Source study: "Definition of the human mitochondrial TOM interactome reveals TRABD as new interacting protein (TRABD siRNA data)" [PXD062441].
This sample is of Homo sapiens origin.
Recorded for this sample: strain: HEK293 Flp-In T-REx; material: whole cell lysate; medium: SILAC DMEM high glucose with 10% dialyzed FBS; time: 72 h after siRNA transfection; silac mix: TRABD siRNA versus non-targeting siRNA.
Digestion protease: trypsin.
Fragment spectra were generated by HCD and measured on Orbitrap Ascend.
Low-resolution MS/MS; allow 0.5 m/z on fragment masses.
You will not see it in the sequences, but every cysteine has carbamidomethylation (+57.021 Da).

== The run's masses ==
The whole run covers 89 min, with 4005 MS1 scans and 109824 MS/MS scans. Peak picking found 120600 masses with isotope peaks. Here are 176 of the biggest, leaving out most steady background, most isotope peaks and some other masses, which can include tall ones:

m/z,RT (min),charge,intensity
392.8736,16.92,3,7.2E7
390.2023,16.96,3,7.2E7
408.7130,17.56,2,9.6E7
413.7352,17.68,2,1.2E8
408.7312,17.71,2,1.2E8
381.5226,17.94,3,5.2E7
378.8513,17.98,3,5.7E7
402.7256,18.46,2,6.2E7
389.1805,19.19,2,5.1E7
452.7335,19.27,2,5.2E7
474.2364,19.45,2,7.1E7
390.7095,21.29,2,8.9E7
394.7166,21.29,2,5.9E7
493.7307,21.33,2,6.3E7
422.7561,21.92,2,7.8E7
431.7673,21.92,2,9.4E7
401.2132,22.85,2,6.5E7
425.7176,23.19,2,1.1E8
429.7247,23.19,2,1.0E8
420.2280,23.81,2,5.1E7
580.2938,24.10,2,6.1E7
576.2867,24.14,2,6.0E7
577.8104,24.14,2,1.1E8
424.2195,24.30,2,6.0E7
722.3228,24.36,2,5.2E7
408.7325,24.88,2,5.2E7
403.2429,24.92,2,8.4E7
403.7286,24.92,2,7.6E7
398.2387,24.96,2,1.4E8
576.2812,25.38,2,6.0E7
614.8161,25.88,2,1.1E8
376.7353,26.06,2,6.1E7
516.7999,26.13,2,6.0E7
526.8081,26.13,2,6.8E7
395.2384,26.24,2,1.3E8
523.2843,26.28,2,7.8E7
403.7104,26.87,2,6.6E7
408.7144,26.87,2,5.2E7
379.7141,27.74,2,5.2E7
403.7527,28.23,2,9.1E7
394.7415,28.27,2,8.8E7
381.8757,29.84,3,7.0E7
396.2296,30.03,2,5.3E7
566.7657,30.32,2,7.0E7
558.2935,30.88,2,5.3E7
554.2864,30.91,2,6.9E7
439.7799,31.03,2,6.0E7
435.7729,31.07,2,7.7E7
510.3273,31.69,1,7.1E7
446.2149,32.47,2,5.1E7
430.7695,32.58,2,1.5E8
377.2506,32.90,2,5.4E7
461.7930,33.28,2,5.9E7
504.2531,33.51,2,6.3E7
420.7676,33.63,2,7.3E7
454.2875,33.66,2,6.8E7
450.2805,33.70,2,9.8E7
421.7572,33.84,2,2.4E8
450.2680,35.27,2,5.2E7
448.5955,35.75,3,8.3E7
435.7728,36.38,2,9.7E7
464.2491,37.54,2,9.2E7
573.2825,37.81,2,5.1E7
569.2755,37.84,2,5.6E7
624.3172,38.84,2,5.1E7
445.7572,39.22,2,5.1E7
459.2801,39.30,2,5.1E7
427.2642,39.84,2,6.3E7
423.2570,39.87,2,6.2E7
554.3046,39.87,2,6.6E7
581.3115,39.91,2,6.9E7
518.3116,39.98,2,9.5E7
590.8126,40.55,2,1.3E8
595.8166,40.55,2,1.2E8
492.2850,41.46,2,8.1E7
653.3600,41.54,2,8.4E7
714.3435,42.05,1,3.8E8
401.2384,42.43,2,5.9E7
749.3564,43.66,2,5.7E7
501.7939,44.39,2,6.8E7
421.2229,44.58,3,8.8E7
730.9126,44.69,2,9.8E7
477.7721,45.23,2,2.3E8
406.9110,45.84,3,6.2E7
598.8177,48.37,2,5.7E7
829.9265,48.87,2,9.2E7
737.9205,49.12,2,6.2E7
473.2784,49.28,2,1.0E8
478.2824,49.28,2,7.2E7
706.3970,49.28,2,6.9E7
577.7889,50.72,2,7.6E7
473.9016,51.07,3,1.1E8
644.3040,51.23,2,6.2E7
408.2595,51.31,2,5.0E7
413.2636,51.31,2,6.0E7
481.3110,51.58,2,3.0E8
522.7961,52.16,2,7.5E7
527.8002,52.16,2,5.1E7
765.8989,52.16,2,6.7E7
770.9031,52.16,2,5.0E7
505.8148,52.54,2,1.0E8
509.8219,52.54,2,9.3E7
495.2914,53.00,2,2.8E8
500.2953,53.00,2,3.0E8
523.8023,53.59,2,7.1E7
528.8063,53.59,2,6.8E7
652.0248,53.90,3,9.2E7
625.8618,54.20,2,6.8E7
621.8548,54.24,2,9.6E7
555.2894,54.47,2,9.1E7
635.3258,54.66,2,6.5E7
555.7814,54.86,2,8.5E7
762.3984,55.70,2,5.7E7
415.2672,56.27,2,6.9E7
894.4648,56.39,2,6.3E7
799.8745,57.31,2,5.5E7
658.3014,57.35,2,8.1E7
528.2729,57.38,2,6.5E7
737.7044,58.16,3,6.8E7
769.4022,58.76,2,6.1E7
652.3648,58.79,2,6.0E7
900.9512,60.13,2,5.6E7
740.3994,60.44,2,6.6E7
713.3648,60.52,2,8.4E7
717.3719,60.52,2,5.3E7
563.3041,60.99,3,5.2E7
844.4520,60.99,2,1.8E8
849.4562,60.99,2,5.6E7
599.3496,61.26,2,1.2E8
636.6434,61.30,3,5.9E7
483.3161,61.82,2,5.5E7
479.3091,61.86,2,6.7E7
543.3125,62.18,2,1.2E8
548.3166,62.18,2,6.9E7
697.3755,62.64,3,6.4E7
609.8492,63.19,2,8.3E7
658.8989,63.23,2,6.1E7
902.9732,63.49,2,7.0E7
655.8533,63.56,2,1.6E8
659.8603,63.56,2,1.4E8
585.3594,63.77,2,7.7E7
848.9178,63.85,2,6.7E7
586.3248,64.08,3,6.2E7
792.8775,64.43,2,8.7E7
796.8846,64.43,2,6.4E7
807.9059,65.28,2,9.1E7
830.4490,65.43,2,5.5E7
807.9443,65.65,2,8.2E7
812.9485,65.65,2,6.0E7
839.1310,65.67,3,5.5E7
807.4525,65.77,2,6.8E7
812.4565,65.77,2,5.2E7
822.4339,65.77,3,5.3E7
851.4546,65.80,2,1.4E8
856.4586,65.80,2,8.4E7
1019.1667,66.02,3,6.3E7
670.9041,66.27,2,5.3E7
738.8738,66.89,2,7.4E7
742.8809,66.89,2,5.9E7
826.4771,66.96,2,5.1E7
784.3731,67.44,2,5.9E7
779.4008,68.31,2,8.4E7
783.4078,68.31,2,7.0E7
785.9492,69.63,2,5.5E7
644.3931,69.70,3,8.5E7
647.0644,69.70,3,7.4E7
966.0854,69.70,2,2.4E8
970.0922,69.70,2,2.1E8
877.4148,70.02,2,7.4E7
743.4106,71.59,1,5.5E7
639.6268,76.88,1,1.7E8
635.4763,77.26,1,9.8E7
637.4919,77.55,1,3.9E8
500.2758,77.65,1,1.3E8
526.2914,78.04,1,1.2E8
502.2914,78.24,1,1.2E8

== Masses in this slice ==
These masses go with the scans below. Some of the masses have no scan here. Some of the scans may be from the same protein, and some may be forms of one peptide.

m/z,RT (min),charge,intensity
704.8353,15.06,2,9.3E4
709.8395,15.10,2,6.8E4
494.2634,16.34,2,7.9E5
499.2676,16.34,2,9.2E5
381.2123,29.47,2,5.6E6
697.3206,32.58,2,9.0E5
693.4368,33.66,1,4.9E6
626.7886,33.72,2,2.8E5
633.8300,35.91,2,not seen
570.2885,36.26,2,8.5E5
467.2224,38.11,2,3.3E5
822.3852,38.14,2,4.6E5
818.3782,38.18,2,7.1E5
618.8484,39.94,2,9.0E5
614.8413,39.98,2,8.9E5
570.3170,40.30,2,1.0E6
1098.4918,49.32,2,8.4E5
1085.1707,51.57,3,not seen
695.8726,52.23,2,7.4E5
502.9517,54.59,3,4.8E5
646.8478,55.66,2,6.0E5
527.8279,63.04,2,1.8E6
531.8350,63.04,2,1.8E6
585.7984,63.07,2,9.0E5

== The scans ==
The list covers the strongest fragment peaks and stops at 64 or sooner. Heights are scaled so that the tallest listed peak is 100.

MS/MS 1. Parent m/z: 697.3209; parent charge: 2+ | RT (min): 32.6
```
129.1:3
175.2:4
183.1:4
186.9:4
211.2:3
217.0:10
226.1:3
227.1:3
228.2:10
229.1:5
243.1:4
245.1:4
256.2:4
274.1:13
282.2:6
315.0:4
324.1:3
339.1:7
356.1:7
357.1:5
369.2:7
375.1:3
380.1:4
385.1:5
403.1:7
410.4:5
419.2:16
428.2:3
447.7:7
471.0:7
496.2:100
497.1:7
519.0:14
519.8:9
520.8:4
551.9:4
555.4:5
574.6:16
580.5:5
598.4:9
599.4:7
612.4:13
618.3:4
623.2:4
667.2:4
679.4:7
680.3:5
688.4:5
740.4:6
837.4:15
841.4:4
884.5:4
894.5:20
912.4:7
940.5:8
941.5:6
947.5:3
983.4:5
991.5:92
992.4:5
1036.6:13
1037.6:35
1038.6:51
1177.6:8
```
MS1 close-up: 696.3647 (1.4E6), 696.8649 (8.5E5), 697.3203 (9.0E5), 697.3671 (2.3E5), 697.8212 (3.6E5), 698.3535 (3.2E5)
Best match: TDGEPGPQGWSPR[Label:13C(6)15N(4)], probability 99%
From: dCTP pyrophosphatase 1 (DCTPP1, Q9H773)
Labelled peaks: y_9^2+ (496.2), y_9 (991.5), y_8 (894.5), y_7^2+ (419.2), y_7 (837.4), y_5 (612.4), b_3 (274.1), b_2 (217.0), y_11 (1177.6), y_8^2+ (447.7), b_4 (403.1), y_3 (369.2), y_6 (740.4), y_2 (282.2), y_9 isotope (992.4), parent-18^2+ (688.4), y_4 (555.4), b_4-18 (385.1), b_3-18 (256.2)

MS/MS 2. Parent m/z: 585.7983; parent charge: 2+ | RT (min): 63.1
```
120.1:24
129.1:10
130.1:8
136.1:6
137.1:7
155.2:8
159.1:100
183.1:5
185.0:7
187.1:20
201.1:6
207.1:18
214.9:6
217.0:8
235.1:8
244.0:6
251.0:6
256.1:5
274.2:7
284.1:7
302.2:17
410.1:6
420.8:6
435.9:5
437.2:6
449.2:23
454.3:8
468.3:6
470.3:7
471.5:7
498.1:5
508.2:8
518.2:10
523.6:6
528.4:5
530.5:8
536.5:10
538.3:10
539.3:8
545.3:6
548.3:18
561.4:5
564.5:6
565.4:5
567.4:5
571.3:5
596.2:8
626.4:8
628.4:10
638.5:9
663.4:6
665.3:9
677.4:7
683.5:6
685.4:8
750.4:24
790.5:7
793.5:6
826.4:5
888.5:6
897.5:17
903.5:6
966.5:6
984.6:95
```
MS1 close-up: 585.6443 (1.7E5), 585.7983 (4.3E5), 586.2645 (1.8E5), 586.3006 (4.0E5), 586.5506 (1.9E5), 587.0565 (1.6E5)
Best match: SVSFSDVFFK[Label:13C(6)15N(2)], probability 99%
From: NADH dehydrogenase [ubiquinone] 1 beta subcomplex subunit 3 (NDUFB3, O43676)
Labelled peaks: a_2 (159.1), y_8 (984.6), y_6 (750.4), immonium F (120.1), y_3 or y_7^2+ (449.2), b_2 (187.1), y_4 (548.3), y_7 (897.5), y_2 (302.2), y_1 (155.2), b_5 (508.2), y_2-18 (284.1), b_3 (274.2), y_1-18 (137.1), y_8-18 (966.5), y_5 (663.4), b_3-18 (256.1)

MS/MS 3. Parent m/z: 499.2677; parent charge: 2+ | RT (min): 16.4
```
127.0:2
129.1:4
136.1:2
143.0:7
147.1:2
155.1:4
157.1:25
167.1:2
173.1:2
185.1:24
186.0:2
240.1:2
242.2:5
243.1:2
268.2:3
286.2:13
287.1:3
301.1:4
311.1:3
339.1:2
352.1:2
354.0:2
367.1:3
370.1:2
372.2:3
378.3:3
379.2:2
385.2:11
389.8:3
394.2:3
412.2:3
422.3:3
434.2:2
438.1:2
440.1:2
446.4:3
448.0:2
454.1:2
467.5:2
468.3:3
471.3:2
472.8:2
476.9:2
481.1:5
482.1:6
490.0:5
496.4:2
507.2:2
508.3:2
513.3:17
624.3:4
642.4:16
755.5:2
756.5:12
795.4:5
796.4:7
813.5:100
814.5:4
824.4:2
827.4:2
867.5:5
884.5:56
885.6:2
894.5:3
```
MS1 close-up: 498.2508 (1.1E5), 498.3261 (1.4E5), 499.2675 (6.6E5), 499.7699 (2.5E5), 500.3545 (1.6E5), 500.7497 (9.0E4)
Best match: LAGNEQVTR[Label:13C(6)15N(4)], probability 99%
From: Ribosomal RNA processing protein 1 homolog A (RRP1, P56182)
Labelled peaks: y_7 (813.5), y_8 (884.5), a_2 (157.1), y_1 or b_2 (185.1), y_4 (513.3), y_5 (642.4), y_2 (286.2), y_6 (756.5), y_3 (385.2), y_8-17 (867.5), b_3 (242.2), y_5-18 (624.3), y_7 isotope (814.5), y_2-18 (268.2), b_5-17 (468.3), y_4-17 (496.4), b_4-17 (339.1), y_8 isotope (885.6)

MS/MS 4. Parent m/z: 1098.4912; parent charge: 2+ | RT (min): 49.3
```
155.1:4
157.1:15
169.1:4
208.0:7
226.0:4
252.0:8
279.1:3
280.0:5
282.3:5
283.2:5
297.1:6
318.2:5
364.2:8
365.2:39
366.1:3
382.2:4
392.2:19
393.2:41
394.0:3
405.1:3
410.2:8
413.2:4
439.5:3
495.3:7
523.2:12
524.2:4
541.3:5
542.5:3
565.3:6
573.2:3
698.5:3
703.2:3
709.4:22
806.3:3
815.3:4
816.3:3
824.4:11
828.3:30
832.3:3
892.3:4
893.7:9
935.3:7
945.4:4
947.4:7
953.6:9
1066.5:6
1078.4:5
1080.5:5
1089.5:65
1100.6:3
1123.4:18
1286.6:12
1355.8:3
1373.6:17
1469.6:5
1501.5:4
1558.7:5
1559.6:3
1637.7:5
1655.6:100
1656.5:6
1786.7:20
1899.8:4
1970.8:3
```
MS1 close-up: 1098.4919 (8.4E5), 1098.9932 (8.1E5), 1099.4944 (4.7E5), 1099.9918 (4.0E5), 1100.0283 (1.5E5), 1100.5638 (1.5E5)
Best match: QPAIMPGQSYGLEDGSCSYK[Label:13C(6)15N(2)], probability 99%
From: Heterogeneous nuclear ribonucleoprotein L (HNRNPL, P14866)
Labelled peaks: y_15 (1655.6), parent-18^2+ (1089.5), b_4-17 (393.2), y_15^2+ (828.3), y_6 (709.4), y_16 (1786.7), b_4-18 (392.2), y_10 (1123.4), y_12 (1373.6), b_5-18 (523.2), y_11 (1286.6), y_7 (824.4), y_8 (953.6), y_16^2+ or b_9-17 (893.7), b_4 (410.2), y_8-18 (935.3), b_2-18 (208.0), y_9 (1066.5), y_15 isotope (1656.5), y_4 (565.3), b_3 (297.1), y_15-18 (1637.7), b_5 (541.3), y_2 (318.2), y_14 (1558.7), b_3-17 (280.0), b_14-18 (1469.6), b_9-18 (892.3), y_1 (155.1), b_2 (226.0), y_17 (1899.8), y_13 (1501.5), a_4 (382.2), y_3 (405.1), y_18 (1970.8), b_3-18 (279.1), y_14 isotope (1559.6), b_4-17 isotope (394.0)

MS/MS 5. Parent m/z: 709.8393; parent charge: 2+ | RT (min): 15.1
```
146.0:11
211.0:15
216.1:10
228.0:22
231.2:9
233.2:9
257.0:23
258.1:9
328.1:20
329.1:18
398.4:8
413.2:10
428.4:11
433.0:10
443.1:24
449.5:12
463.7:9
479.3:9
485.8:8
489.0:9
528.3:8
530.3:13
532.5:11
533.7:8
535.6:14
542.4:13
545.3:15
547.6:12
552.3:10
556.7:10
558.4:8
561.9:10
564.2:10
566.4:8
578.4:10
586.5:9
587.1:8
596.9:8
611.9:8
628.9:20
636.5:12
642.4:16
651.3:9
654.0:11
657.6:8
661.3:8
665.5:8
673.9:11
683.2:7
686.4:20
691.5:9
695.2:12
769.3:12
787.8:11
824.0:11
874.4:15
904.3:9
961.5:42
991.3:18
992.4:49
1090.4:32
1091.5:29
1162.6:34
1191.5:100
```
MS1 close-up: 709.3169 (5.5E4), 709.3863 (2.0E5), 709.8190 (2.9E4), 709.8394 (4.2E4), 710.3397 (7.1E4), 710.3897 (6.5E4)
Best match: VQTESSTGSVGSNR[Label:13C(6)15N(4)], probability 99%
From: Protein pelota homolog (PELO, Q9BRX2)
Labelled peaks: y_12 (1191.5), y_10 (961.5), y_11 (1090.4), y_4 (443.1), b_2 (228.0), y_7 (686.4), y_9 (874.4), b_2-17 (211.0), b_5 (545.3), y_5 (542.4), y_8-18 (769.3), b_5-17 (528.3), y_12-18^2+ (587.1)

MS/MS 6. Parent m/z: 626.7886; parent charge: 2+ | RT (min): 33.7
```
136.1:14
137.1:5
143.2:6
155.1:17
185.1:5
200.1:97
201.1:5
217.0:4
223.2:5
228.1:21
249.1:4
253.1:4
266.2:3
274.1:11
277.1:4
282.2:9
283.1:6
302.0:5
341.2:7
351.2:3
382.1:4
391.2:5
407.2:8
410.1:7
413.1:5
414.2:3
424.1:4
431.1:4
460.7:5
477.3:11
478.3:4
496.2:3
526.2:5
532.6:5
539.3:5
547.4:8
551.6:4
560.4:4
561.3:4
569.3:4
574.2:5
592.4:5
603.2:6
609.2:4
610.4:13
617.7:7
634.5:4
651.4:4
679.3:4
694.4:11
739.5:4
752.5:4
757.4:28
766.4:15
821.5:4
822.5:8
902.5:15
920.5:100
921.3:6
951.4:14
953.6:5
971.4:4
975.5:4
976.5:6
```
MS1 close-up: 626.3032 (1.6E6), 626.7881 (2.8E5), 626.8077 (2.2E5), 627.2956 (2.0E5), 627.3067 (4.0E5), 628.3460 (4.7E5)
Best match: DWEQFHQPR[Label:13C(6)15N(4)], probability 99%
From: dCTP pyrophosphatase 1 (DCTPP1, Q9H773)
Labelled peaks: y_7 (951.4), y_5 (694.4), a_2 (274.1), y_2 (282.2), y_4 (547.4), y_6 (822.5), b_2 (302.0), b_3-18 (413.1), y_1 (185.1), b_7 (971.4), b_3 (431.1)

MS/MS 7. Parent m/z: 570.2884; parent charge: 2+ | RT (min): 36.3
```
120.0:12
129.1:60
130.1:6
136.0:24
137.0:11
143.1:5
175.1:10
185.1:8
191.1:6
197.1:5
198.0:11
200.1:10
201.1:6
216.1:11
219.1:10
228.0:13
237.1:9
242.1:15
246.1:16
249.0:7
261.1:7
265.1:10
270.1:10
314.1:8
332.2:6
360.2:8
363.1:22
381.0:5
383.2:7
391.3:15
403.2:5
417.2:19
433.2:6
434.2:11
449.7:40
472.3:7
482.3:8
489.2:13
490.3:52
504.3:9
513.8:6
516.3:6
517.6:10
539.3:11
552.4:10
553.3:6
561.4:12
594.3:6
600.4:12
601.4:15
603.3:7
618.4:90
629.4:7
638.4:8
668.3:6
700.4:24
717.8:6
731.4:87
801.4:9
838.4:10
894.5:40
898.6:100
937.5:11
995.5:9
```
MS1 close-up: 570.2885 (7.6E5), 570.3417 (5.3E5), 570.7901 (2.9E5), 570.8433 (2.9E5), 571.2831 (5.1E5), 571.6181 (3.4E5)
Best match: SGTYLQGTFR[Label:13C(6)15N(4)], probability 99%
From: Exosome complex exonuclease RRP44 (DIS3, Q9Y2L1)
Labelled peaks: y_5 (618.4), y_6 (731.4), y_4 (490.3), y_7 (894.5), immonium Y (136.0), b_3 (246.1), b_4-18 (391.3), parent-18^2+ (561.4), immonium F (120.0), b_9-18 (937.5), y_8 (995.5), b_5-18 (504.3), y_1 (185.1), y_2-18 (314.1), y_4-18 (472.3), y_2 (332.2), y_3 (433.2)

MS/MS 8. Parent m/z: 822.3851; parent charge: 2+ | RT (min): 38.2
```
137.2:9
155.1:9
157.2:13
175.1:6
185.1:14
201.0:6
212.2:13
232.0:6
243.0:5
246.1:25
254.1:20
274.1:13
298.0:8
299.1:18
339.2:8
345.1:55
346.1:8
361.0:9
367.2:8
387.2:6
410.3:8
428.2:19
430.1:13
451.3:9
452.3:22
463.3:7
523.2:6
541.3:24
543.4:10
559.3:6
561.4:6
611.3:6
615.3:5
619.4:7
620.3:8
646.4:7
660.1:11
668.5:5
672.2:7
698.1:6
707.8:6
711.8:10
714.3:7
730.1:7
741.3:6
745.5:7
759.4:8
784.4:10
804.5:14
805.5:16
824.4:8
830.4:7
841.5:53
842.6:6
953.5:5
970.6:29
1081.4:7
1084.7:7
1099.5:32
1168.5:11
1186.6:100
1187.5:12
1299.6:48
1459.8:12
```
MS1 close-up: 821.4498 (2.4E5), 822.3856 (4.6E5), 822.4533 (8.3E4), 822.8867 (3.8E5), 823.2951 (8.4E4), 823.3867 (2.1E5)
Best match: LACLSEEGNEIESGK[Label:13C(6)15N(2)], probability 99%
From: Exosome complex exonuclease RRP44 (DIS3, Q9Y2L1)
Labelled peaks: y_11 (1186.6), b_3 (345.1), y_8 (841.5), y_12 (1299.6), y_10 (1099.5), y_9 (970.6), y_5 (541.3), y_4 (428.2), y_3 (299.1), b_2 (185.1), y_2 (212.2), a_2 (157.2), y_13 (1459.8), y_11 isotope (1187.5), y_11-18 (1168.5), y_7 (784.4), y_1 (155.1), y_1-18 (137.2), y_8-17 (824.4), y_4-18 (410.3), y_10-18 (1081.4), a_6 (646.4), y_8 isotope (842.6), y_9-17 (953.5)

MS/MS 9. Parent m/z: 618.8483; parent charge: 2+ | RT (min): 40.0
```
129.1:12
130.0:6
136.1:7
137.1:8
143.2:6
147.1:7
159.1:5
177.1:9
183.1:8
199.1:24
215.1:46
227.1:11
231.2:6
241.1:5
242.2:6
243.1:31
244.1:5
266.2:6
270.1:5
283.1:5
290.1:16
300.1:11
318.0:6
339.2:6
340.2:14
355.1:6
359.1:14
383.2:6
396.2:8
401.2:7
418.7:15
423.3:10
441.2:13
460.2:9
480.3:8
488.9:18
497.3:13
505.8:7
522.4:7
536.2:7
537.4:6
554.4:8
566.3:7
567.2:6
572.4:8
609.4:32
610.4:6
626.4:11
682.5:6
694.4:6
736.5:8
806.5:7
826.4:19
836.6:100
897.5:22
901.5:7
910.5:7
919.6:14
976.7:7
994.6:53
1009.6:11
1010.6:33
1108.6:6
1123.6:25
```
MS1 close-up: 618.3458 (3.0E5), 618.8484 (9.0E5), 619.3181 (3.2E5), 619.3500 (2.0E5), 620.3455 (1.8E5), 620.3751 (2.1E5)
Best match: IEGTPLETIQK[Label:13C(6)15N(2)], probability 99%
From: NADH dehydrogenase [ubiquinone] 1 beta subcomplex subunit 3 (NDUFB3, O43676)
Labelled peaks: y_7 (836.6), y_9 (994.6), a_2 (215.1), b_2 (243.1), y_10 (1123.6), y_9-18^2+ (488.9), y_7^2+ (418.7), y_8-18 (919.6), y_4 (497.3), b_3 (300.1), y_5 (626.4), y_1-18 (137.1), y_3 (396.2), b_4 (401.2), y_9-18 (976.7), y_2-17 (266.2), b_4-18 (383.2)

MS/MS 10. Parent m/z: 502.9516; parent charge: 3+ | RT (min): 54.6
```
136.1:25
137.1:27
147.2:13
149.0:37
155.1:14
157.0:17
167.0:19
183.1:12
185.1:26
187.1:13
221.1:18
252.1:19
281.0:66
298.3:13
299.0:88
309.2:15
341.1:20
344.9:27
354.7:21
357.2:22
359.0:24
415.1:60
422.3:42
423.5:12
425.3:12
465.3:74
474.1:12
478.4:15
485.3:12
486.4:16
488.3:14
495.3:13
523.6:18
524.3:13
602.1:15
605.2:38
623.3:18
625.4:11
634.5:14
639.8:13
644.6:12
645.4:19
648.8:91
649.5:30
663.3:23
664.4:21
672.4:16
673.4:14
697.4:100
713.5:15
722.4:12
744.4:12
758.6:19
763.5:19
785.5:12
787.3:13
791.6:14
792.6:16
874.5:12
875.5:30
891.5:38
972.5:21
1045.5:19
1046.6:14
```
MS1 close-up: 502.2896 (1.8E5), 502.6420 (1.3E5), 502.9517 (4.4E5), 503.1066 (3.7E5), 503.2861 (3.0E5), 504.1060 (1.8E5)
Best match: LPSYFVR[Label:13C(6)15N(4)]PDLGPK[Label:13C(6)15N(2)], probability 99%
From: Lysine-specific demethylase 3B (KDM3B, Q7LBC6)
Labelled peaks: y_12^2+ (697.4), y_11^2+ (648.8), y_12^3+ (465.3), y_4 (422.3), y_10^2+ (605.2), y_1-18 (137.1), immonium Y (136.1), y_2 (252.1), y_3 (309.2), y_6 (634.5), y_1 (155.1), y_9^2+ (524.3), b_3 (298.3), a_2 (183.1)

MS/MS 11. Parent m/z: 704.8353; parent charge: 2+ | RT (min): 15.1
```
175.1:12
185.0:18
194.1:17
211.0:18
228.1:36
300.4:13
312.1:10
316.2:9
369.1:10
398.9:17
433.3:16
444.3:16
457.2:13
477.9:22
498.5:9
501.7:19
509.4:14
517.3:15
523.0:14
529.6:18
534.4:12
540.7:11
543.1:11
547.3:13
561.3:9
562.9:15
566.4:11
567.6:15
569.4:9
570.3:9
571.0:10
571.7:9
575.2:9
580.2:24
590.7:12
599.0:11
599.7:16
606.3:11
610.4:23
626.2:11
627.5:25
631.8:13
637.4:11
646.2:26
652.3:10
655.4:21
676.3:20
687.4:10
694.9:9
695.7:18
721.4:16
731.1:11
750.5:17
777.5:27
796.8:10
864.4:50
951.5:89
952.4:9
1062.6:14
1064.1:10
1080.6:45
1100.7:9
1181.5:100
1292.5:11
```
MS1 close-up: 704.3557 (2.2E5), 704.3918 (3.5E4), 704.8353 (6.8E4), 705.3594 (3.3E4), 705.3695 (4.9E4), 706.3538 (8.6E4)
Compared with scan 5, the neutral mass is about 10.01 Da lighter. Shared peaks include that scan's b_2. Shifted by that mass: that scan's y_4 to 433.3, y_7 to 676.3, y_9 to 864.4, y_10 to 951.5, y_11 to 1080.6.
Best match: VQTESSTGSVGSNR, probability 99%
From: Protein pelota homolog (PELO, Q9BRX2)
Labelled peaks: y_12 (1181.5), y_10 (951.5), y_9 (864.4), y_11 (1080.6), b_2 (228.1), y_8 (777.5), y_13^2+ (655.4), y_7 (676.3), parent-18^2+ (695.7), b_2-17 (211.0), y_4 (433.3), a_5 (517.3), y_1 (175.1), b_3-17 (312.1), y_10 isotope (952.4)

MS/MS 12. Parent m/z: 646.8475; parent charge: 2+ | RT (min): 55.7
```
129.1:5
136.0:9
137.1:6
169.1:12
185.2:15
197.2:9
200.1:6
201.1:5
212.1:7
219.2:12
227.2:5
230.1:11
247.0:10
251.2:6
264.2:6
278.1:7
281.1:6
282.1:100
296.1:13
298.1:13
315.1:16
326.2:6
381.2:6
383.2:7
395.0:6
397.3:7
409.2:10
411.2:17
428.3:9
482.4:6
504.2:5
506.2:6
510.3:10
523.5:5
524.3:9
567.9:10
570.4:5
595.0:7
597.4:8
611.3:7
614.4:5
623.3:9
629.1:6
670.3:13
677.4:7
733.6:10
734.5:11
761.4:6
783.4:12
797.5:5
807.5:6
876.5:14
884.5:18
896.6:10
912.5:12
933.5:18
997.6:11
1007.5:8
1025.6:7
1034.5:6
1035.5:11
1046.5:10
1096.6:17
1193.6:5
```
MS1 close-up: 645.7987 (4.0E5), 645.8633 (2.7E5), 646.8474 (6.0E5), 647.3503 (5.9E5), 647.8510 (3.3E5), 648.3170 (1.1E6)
Best match: VPAELICLDPR[Label:13C(6)15N(4)], probability 99%
From: WD repeat-containing protein 46 (WDR46, O15213)
Labelled peaks: y_2 (282.1), y_9 (1096.6), y_1 (185.2), y_5 (670.3), a_2 (169.1), y_6 or b_7 (783.4), y_4 or b_5 (510.3), y_7 or b_8 (896.6), b_2 (197.2), b_6 (623.3), y_8-18 (1007.5), y_10^2+ (597.4), y_8 (1025.6), a_5 (482.4), y_2-18 (264.2), b_3-17 (251.2), y_10 (1193.6)

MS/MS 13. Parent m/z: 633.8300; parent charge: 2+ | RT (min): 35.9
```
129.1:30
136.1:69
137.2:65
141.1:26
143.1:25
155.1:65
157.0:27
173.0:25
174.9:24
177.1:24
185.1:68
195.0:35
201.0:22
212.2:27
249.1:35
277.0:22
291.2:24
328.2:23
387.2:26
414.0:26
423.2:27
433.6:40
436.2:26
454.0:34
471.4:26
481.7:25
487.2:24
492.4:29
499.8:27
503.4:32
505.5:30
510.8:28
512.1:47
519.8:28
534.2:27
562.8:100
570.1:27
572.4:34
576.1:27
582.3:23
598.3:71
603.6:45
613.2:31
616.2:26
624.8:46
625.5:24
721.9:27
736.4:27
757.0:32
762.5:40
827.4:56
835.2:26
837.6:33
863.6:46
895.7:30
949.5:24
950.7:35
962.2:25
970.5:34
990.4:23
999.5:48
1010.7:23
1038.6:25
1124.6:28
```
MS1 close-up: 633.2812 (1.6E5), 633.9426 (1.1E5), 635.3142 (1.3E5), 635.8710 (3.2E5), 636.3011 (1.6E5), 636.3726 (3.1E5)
Best match: AAGGFTHDELLK[Label:13C(6)15N(2)], probability 99%
From: Ribosomal RNA processing protein 1 homolog A (RRP1, P56182)
Labelled peaks: y_10^2+ (562.8), y_11^2+ (598.3), y_1 (155.1), b_10 (999.5), y_7 (863.6), parent-18^2+ (624.8), y_6 (762.5), y_4-18 (492.4), y_10 (1124.6), y_9^2+ (534.2), b_2 (143.1), b_6-18 (487.2), y_8 (1010.7)

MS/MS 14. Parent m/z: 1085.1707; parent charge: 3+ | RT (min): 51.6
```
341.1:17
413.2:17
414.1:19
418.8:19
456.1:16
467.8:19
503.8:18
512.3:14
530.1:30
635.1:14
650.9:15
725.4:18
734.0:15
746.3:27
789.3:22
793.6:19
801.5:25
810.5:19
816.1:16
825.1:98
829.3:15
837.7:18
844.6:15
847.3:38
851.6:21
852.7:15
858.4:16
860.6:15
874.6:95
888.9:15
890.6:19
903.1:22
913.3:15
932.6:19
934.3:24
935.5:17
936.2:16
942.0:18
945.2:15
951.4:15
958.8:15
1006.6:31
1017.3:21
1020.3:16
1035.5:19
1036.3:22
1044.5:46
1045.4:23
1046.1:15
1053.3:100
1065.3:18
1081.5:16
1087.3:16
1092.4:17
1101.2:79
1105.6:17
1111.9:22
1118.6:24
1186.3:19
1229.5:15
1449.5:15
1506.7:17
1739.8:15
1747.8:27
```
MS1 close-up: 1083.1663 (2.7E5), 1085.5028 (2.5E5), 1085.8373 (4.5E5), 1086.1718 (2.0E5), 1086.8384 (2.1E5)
Best match: K[Label:13C(6)15N(2)]YTELPHGAISEDQAVGPADIPCDSTGQTST, probability 90%
From: dCTP pyrophosphatase 1 (DCTPP1, Q9H773)
Labelled peaks: y_10 (1053.3), b_15^2+ (825.1), b_16^2+ (874.6), b_21^2+ (1101.2), b_20^2+ (1044.5), b_4 (530.1), b_16 (1747.8), b_8 (934.3), b_10 (1118.6), y_10-17 (1036.3), b_14^2+ (789.3), b_17^2+ (903.1), b_20-18^2+ (1035.5), b_8^2+ (467.8), b_13^2+ (725.4), b_8 isotope (935.5), y_15 (1506.7), b_21-17^2+ or b_21-18^2+ (1092.4), b_24^3+ (858.4), y_14 (1449.5), b_18^2+ (951.4), b_23^2+ (1229.5)

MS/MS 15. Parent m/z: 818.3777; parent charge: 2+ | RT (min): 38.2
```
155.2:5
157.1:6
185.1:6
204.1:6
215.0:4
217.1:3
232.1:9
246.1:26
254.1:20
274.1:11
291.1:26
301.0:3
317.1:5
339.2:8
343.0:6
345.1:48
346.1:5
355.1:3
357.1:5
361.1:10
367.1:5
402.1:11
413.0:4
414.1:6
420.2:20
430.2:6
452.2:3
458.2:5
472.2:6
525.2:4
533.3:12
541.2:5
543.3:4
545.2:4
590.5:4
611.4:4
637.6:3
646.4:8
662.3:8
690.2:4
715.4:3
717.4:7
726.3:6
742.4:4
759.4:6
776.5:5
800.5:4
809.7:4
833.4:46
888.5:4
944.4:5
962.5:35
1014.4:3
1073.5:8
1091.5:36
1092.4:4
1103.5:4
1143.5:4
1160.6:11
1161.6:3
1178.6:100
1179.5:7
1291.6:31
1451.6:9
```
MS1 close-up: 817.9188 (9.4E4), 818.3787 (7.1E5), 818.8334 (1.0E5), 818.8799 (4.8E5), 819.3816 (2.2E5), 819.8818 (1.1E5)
Relative to scan 8, the neutral mass is about 8.01 Da lighter. Recurring here: that scan's b_2 and b_3. Shifted by that mass: that scan's y_2 to 204.1, y_3 to 291.1, y_4 to 420.2, y_5 to 533.3, y_7 to 776.5.
Best match: LACLSEEGNEIESGK, probability 99%
From: Exosome complex exonuclease RRP44 (DIS3, Q9Y2L1)
Labelled peaks: y_11 (1178.6), b_3 (345.1), y_8 (833.4), y_10 (1091.5), y_9 (962.5), y_12 (1291.6), y_3 (291.1), y_4 (420.2), y_5 (533.3), y_4-18 (402.1), y_11-18 (1160.6), y_3-17 (274.1), y_13 (1451.6), y_6 (662.3), a_6 or y_12^2+ (646.4), y_10-18 (1073.5), y_11 isotope (1179.5), a_2 (157.1), y_13^2+ (726.3), y_2 (204.1), b_2 (185.1), y_7-17 (759.4), a_3 (317.1), y_9-18 (944.4), y_7 (776.5), b_4 (458.2), b_10 (1103.5), b_5 (545.2), y_10 isotope (1092.4)

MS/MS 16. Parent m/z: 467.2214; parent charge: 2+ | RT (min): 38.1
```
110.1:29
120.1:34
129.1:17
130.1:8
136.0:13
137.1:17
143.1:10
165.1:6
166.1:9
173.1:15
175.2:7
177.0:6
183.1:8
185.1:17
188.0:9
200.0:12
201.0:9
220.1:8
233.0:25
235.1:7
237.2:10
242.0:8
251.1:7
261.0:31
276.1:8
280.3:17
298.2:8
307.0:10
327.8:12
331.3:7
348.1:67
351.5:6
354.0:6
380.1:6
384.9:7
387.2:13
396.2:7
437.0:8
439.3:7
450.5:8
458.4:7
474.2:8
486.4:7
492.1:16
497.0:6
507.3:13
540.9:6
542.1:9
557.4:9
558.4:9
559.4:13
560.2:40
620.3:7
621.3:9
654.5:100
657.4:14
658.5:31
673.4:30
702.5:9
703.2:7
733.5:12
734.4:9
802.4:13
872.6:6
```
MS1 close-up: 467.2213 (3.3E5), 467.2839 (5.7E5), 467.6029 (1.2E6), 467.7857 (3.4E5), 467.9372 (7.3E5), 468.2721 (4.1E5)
Best match: MELPDYR[Label:13C(6)15N(4)], probability 99%
From: NADH dehydrogenase [ubiquinone] 1 beta subcomplex subunit 3 (NDUFB3, O43676)
Labelled peaks: y_2 (348.1), y_4 (560.2), b_2 (261.0), y_5 (673.4), a_2 (233.0), y_1 (185.1), y_6 (802.4), immonium Y (136.0)

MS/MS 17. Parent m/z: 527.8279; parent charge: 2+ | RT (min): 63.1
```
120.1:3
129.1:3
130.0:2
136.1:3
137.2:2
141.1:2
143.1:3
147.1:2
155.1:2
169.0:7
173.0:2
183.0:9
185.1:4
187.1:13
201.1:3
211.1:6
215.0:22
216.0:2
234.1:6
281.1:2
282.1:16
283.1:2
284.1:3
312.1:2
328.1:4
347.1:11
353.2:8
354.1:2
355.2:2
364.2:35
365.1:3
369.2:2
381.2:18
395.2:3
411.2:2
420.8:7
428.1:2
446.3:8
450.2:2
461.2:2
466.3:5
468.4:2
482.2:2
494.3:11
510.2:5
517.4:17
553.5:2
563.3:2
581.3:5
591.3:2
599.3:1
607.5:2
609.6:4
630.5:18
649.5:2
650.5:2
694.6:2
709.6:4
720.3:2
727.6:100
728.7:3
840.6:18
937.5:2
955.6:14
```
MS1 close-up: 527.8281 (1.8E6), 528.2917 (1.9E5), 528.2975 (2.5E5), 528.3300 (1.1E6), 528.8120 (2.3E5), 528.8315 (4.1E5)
Best match: VDLPLAVLSK, probability 99%
From: dCTP pyrophosphatase 1 (DCTPP1, Q9H773)
Labelled peaks: y_7 (727.6), y_7^2+ (364.2), b_2 (215.0), y_8 (840.6), y_6 (630.5), y_5 (517.4), y_9 (955.6), a_2 (187.1), y_3 (347.1), y_4 (446.3), y_8^2+ (420.8), y_2 (234.1), a_6 (581.3), b_3 (328.1), y_7-18 (709.6), y_1-18 (129.1), y_7 isotope (728.7), y_1 (147.1)

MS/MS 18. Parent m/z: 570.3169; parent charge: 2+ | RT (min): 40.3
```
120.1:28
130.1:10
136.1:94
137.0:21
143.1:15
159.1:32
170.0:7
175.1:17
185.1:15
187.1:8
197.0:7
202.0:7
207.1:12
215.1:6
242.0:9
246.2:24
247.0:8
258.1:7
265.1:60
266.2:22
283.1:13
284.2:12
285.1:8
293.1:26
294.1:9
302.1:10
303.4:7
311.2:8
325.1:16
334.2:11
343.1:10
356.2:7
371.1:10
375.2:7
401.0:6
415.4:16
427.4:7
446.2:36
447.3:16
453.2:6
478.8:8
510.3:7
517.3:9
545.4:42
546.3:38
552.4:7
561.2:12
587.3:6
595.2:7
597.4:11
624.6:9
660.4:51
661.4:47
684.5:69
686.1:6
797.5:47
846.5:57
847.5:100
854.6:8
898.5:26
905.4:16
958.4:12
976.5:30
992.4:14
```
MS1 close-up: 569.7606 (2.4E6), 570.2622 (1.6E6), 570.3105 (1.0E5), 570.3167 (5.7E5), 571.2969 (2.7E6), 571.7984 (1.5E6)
Best match: GALTLSSPEVR[Label:13C(6)15N(4)], probability 90%
From: Exosome complex exonuclease RRP44 (DIS3, Q9Y2L1)
Labelled peaks: y_6 (684.5), y_7 (797.5), y_8 (898.5), b_4-18 (325.1), y_1 (185.1), parent-18^2+ (561.2), y_5 (597.4), b_4 (343.1), b_3 (242.0), y_4 (510.3)

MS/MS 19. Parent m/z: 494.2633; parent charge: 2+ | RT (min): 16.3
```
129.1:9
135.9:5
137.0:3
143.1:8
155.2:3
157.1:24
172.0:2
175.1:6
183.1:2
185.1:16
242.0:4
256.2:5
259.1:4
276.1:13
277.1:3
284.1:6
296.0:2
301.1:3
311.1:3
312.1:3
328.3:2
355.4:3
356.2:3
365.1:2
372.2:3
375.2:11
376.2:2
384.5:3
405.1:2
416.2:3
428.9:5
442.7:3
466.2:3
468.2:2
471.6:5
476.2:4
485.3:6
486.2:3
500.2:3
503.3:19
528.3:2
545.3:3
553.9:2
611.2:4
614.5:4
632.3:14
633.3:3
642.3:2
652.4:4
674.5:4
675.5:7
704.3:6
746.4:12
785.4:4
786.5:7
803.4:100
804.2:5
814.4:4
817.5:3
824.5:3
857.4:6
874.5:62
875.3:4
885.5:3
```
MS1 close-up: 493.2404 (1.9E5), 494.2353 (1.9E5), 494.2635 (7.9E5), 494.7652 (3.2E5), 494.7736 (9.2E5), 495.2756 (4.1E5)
Compared with scan 3, this peptide measures about 10.01 Da lighter. The peaks in common include that scan's b_3. Moved by the same mass: that scan's y_2 to 276.1, y_3 to 375.2, y_4 to 503.3, y_5 to 632.3, y_6 to 746.4.
Best match: LAGNEQVTR, probability 99%
From: Ribosomal RNA processing protein 1 homolog A (RRP1, P56182)
Labelled peaks: y_7 (803.4), y_8 (874.5), a_2 or y_1-18 (157.1), y_4 (503.3), b_2 (185.1), y_5 (632.3), y_2 (276.1), y_6 (746.4), y_3 (375.2), y_7-17 (786.5), y_1 (175.1), y_8-17 (857.4), y_8 isotope (875.3), b_3 (242.0), y_2-17 (259.1), y_5 isotope (633.3), y_3 isotope (376.2), b_5-17 (468.2)

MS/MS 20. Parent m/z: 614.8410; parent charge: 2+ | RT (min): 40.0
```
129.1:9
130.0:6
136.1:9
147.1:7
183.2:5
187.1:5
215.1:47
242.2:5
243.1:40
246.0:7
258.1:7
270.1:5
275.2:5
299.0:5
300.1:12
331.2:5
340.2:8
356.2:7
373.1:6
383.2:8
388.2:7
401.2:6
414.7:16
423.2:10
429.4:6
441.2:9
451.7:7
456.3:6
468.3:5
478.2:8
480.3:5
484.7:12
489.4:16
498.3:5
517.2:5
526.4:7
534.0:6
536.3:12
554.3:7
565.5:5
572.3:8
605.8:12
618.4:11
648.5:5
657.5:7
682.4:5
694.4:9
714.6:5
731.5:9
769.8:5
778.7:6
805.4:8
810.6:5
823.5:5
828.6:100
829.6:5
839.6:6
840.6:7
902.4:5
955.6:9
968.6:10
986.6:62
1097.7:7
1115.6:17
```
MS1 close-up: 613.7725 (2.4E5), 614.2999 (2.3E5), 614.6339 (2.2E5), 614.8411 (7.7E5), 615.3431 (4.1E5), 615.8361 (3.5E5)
Against scan 9, this peptide measures about 8.01 Da lighter. Shared peaks include scan 9's b_2, b_3 and b_4. Moved by the same mass, divided by the ion's charge: scan 9's y_3 to 388.2, y_4 to 489.4, y_5 to 618.4, y_7 to 828.6, y_7^2+ to 414.7.
Best match: IEGTPLETIQK, probability 99%
From: NADH dehydrogenase [ubiquinone] 1 beta subcomplex subunit 3 (NDUFB3, O43676)
Labelled peaks: y_7 (828.6), y_9 (986.6), a_2 (215.1), b_2 (243.1), y_10 (1115.6), y_4 (489.4), y_7^2+ (414.7), b_3 (300.1), parent-18^2+ (605.8), y_5 (618.4), y_9-18 (968.6), y_1-18 (129.1), y_6 (731.5), b_4-18 (383.2), y_10-18 (1097.7), y_3 (388.2), y_1 (147.1), b_4 (401.2), y_7-18 (810.6), b_5-18 (480.3), b_5 (498.3), y_2 (275.2), b_8-18 (823.5), y_7 isotope (829.6)

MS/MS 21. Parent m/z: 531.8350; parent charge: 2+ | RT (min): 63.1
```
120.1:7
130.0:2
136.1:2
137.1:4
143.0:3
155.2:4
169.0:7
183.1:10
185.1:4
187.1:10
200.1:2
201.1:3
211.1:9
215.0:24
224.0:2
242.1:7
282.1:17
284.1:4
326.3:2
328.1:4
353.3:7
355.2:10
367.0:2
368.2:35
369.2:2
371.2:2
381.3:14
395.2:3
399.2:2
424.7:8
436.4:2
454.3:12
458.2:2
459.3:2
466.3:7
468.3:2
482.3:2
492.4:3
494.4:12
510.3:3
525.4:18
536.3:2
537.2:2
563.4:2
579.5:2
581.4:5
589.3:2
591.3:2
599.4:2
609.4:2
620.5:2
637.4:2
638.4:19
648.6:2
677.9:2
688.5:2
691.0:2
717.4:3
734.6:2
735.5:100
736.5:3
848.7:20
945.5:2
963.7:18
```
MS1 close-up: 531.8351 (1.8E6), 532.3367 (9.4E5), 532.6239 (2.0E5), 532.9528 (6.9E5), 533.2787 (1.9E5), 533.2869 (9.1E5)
Relative to scan 17, the neutral mass is about 8.01 Da heavier. Recurring here: scan 17's b_2 and b_3. Shifted by that mass: scan 17's y_1 to 155.2, y_2 to 242.1, y_3 to 355.2, y_4 to 454.3, y_5 to 525.4.
Best match: VDLPLAVLSK[Label:13C(6)15N(2)], probability 99%
From: dCTP pyrophosphatase 1 (DCTPP1, Q9H773)
Labelled peaks: y_7 (735.5), y_7^2+ (368.2), b_2 (215.0), y_8 (848.7), y_6 (638.4), y_5 (525.4), y_9 (963.7), y_4 (454.3), y_3 (355.2), a_2 (187.1), y_8^2+ (424.7), y_2 (242.1), a_6 (581.4), y_1-18 (137.1), y_1 (155.2), b_3 (328.1), y_7 isotope (736.5), a_5 (510.3), y_7-18 (717.4), b_6 (609.4)

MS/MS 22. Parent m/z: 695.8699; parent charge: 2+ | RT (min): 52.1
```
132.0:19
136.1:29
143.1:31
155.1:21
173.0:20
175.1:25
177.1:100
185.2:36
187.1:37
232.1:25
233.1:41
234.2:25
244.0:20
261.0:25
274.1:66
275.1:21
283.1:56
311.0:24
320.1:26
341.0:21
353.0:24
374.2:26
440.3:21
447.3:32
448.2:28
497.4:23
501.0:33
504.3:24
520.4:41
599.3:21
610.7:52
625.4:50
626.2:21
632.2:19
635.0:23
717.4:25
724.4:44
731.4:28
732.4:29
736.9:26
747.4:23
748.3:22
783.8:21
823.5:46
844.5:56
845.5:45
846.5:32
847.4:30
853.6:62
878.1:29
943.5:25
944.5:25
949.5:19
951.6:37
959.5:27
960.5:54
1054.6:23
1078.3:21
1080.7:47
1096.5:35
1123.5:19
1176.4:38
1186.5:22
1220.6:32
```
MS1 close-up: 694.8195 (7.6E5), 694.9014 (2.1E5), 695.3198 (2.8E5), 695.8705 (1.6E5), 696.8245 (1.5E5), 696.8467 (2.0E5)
Best match: FYEQVVQAIQR[Label:13C(6)15N(4)], probability 99%
From: Protein pelota homolog (PELO, Q9BRX2)
Labelled peaks: a_2 (283.1), y_5 (625.4), y_9 (1080.7), y_7 (823.5), y_6 (724.4), y_8 (951.6), y_1 (185.2), immonium Y (136.1), y_4 (497.4), y_5 isotope (626.2), b_3 (440.3)

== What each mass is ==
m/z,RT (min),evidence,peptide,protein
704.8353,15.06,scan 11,VQTESSTGSVGSNR,PELO
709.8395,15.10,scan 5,VQTESSTGSVGSNR[Label:13C(6)15N(4)],PELO
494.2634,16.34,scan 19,LAGNEQVTR,RRP1
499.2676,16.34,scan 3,LAGNEQVTR[Label:13C(6)15N(4)],RRP1
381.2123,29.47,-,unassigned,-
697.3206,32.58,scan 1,TDGEPGPQGWSPR[Label:13C(6)15N(4)],DCTPP1
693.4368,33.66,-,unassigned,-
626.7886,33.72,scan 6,DWEQFHQPR[Label:13C(6)15N(4)],DCTPP1
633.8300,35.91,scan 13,AAGGFTHDELLK[Label:13C(6)15N(2)],RRP1
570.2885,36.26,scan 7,SGTYLQGTFR[Label:13C(6)15N(4)],DIS3
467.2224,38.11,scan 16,MELPDYR[Label:13C(6)15N(4)],NDUFB3
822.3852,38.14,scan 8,LACLSEEGNEIESGK[Label:13C(6)15N(2)],DIS3
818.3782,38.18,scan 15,LACLSEEGNEIESGK,DIS3
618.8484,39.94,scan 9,IEGTPLETIQK[Label:13C(6)15N(2)],NDUFB3
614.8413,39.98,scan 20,IEGTPLETIQK,NDUFB3
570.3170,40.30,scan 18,GALTLSSPEVR[Label:13C(6)15N(4)],DIS3
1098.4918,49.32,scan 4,QPAIMPGQSYGLEDGSCSYK[Label:13C(6)15N(2)],HNRNPL
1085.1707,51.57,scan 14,K[Label:13C(6)15N(2)]YTELPHGAISEDQAVGPADIPCDSTGQTST,DCTPP1
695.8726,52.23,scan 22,FYEQVVQAIQR[Label:13C(6)15N(4)],PELO
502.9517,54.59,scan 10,LPSYFVR[Label:13C(6)15N(4)]PDLGPK[Label:13C(6)15N(2)],KDM3B
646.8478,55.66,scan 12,VPAELICLDPR[Label:13C(6)15N(4)],WDR46
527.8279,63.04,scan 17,VDLPLAVLSK,DCTPP1
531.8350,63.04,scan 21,VDLPLAVLSK[Label:13C(6)15N(2)],DCTPP1
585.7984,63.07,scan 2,SVSFSDVFFK[Label:13C(6)15N(2)],NDUFB3

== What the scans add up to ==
- Scans 1, 6, 14, 17 and 21: 4 peptides of dCTP pyrophosphatase 1 (DCTPP1, Q9H773). These scans cover residues 46-54, 75-87, 112-121 and 140-170 of its 170 residues.
- Scans 2, 9, 16 and 20: 3 peptides of NADH dehydrogenase [ubiquinone] 1 beta subcomplex subunit 3 (NDUFB3, O43676). These scans cover residues 14-20, 24-34 and 60-69 of its 98 residues.
- Scans 3, 13 and 19: 2 peptides of Ribosomal RNA processing protein 1 homolog A (RRP1, P56182). These scans cover residues 17-25 and 43-54 of its 461 residues.
- Scans 5, 11 and 22: 2 peptides of Protein pelota homolog (PELO, Q9BRX2). These scans cover residues 47-60 and 185-195 of its 385 residues.
- Scans 7, 8, 15 and 18: 3 peptides of Exosome complex exonuclease RRP44 (DIS3, Q9Y2L1). These scans cover residues 211-225, 243-252 and 628-638 of its 958 residues.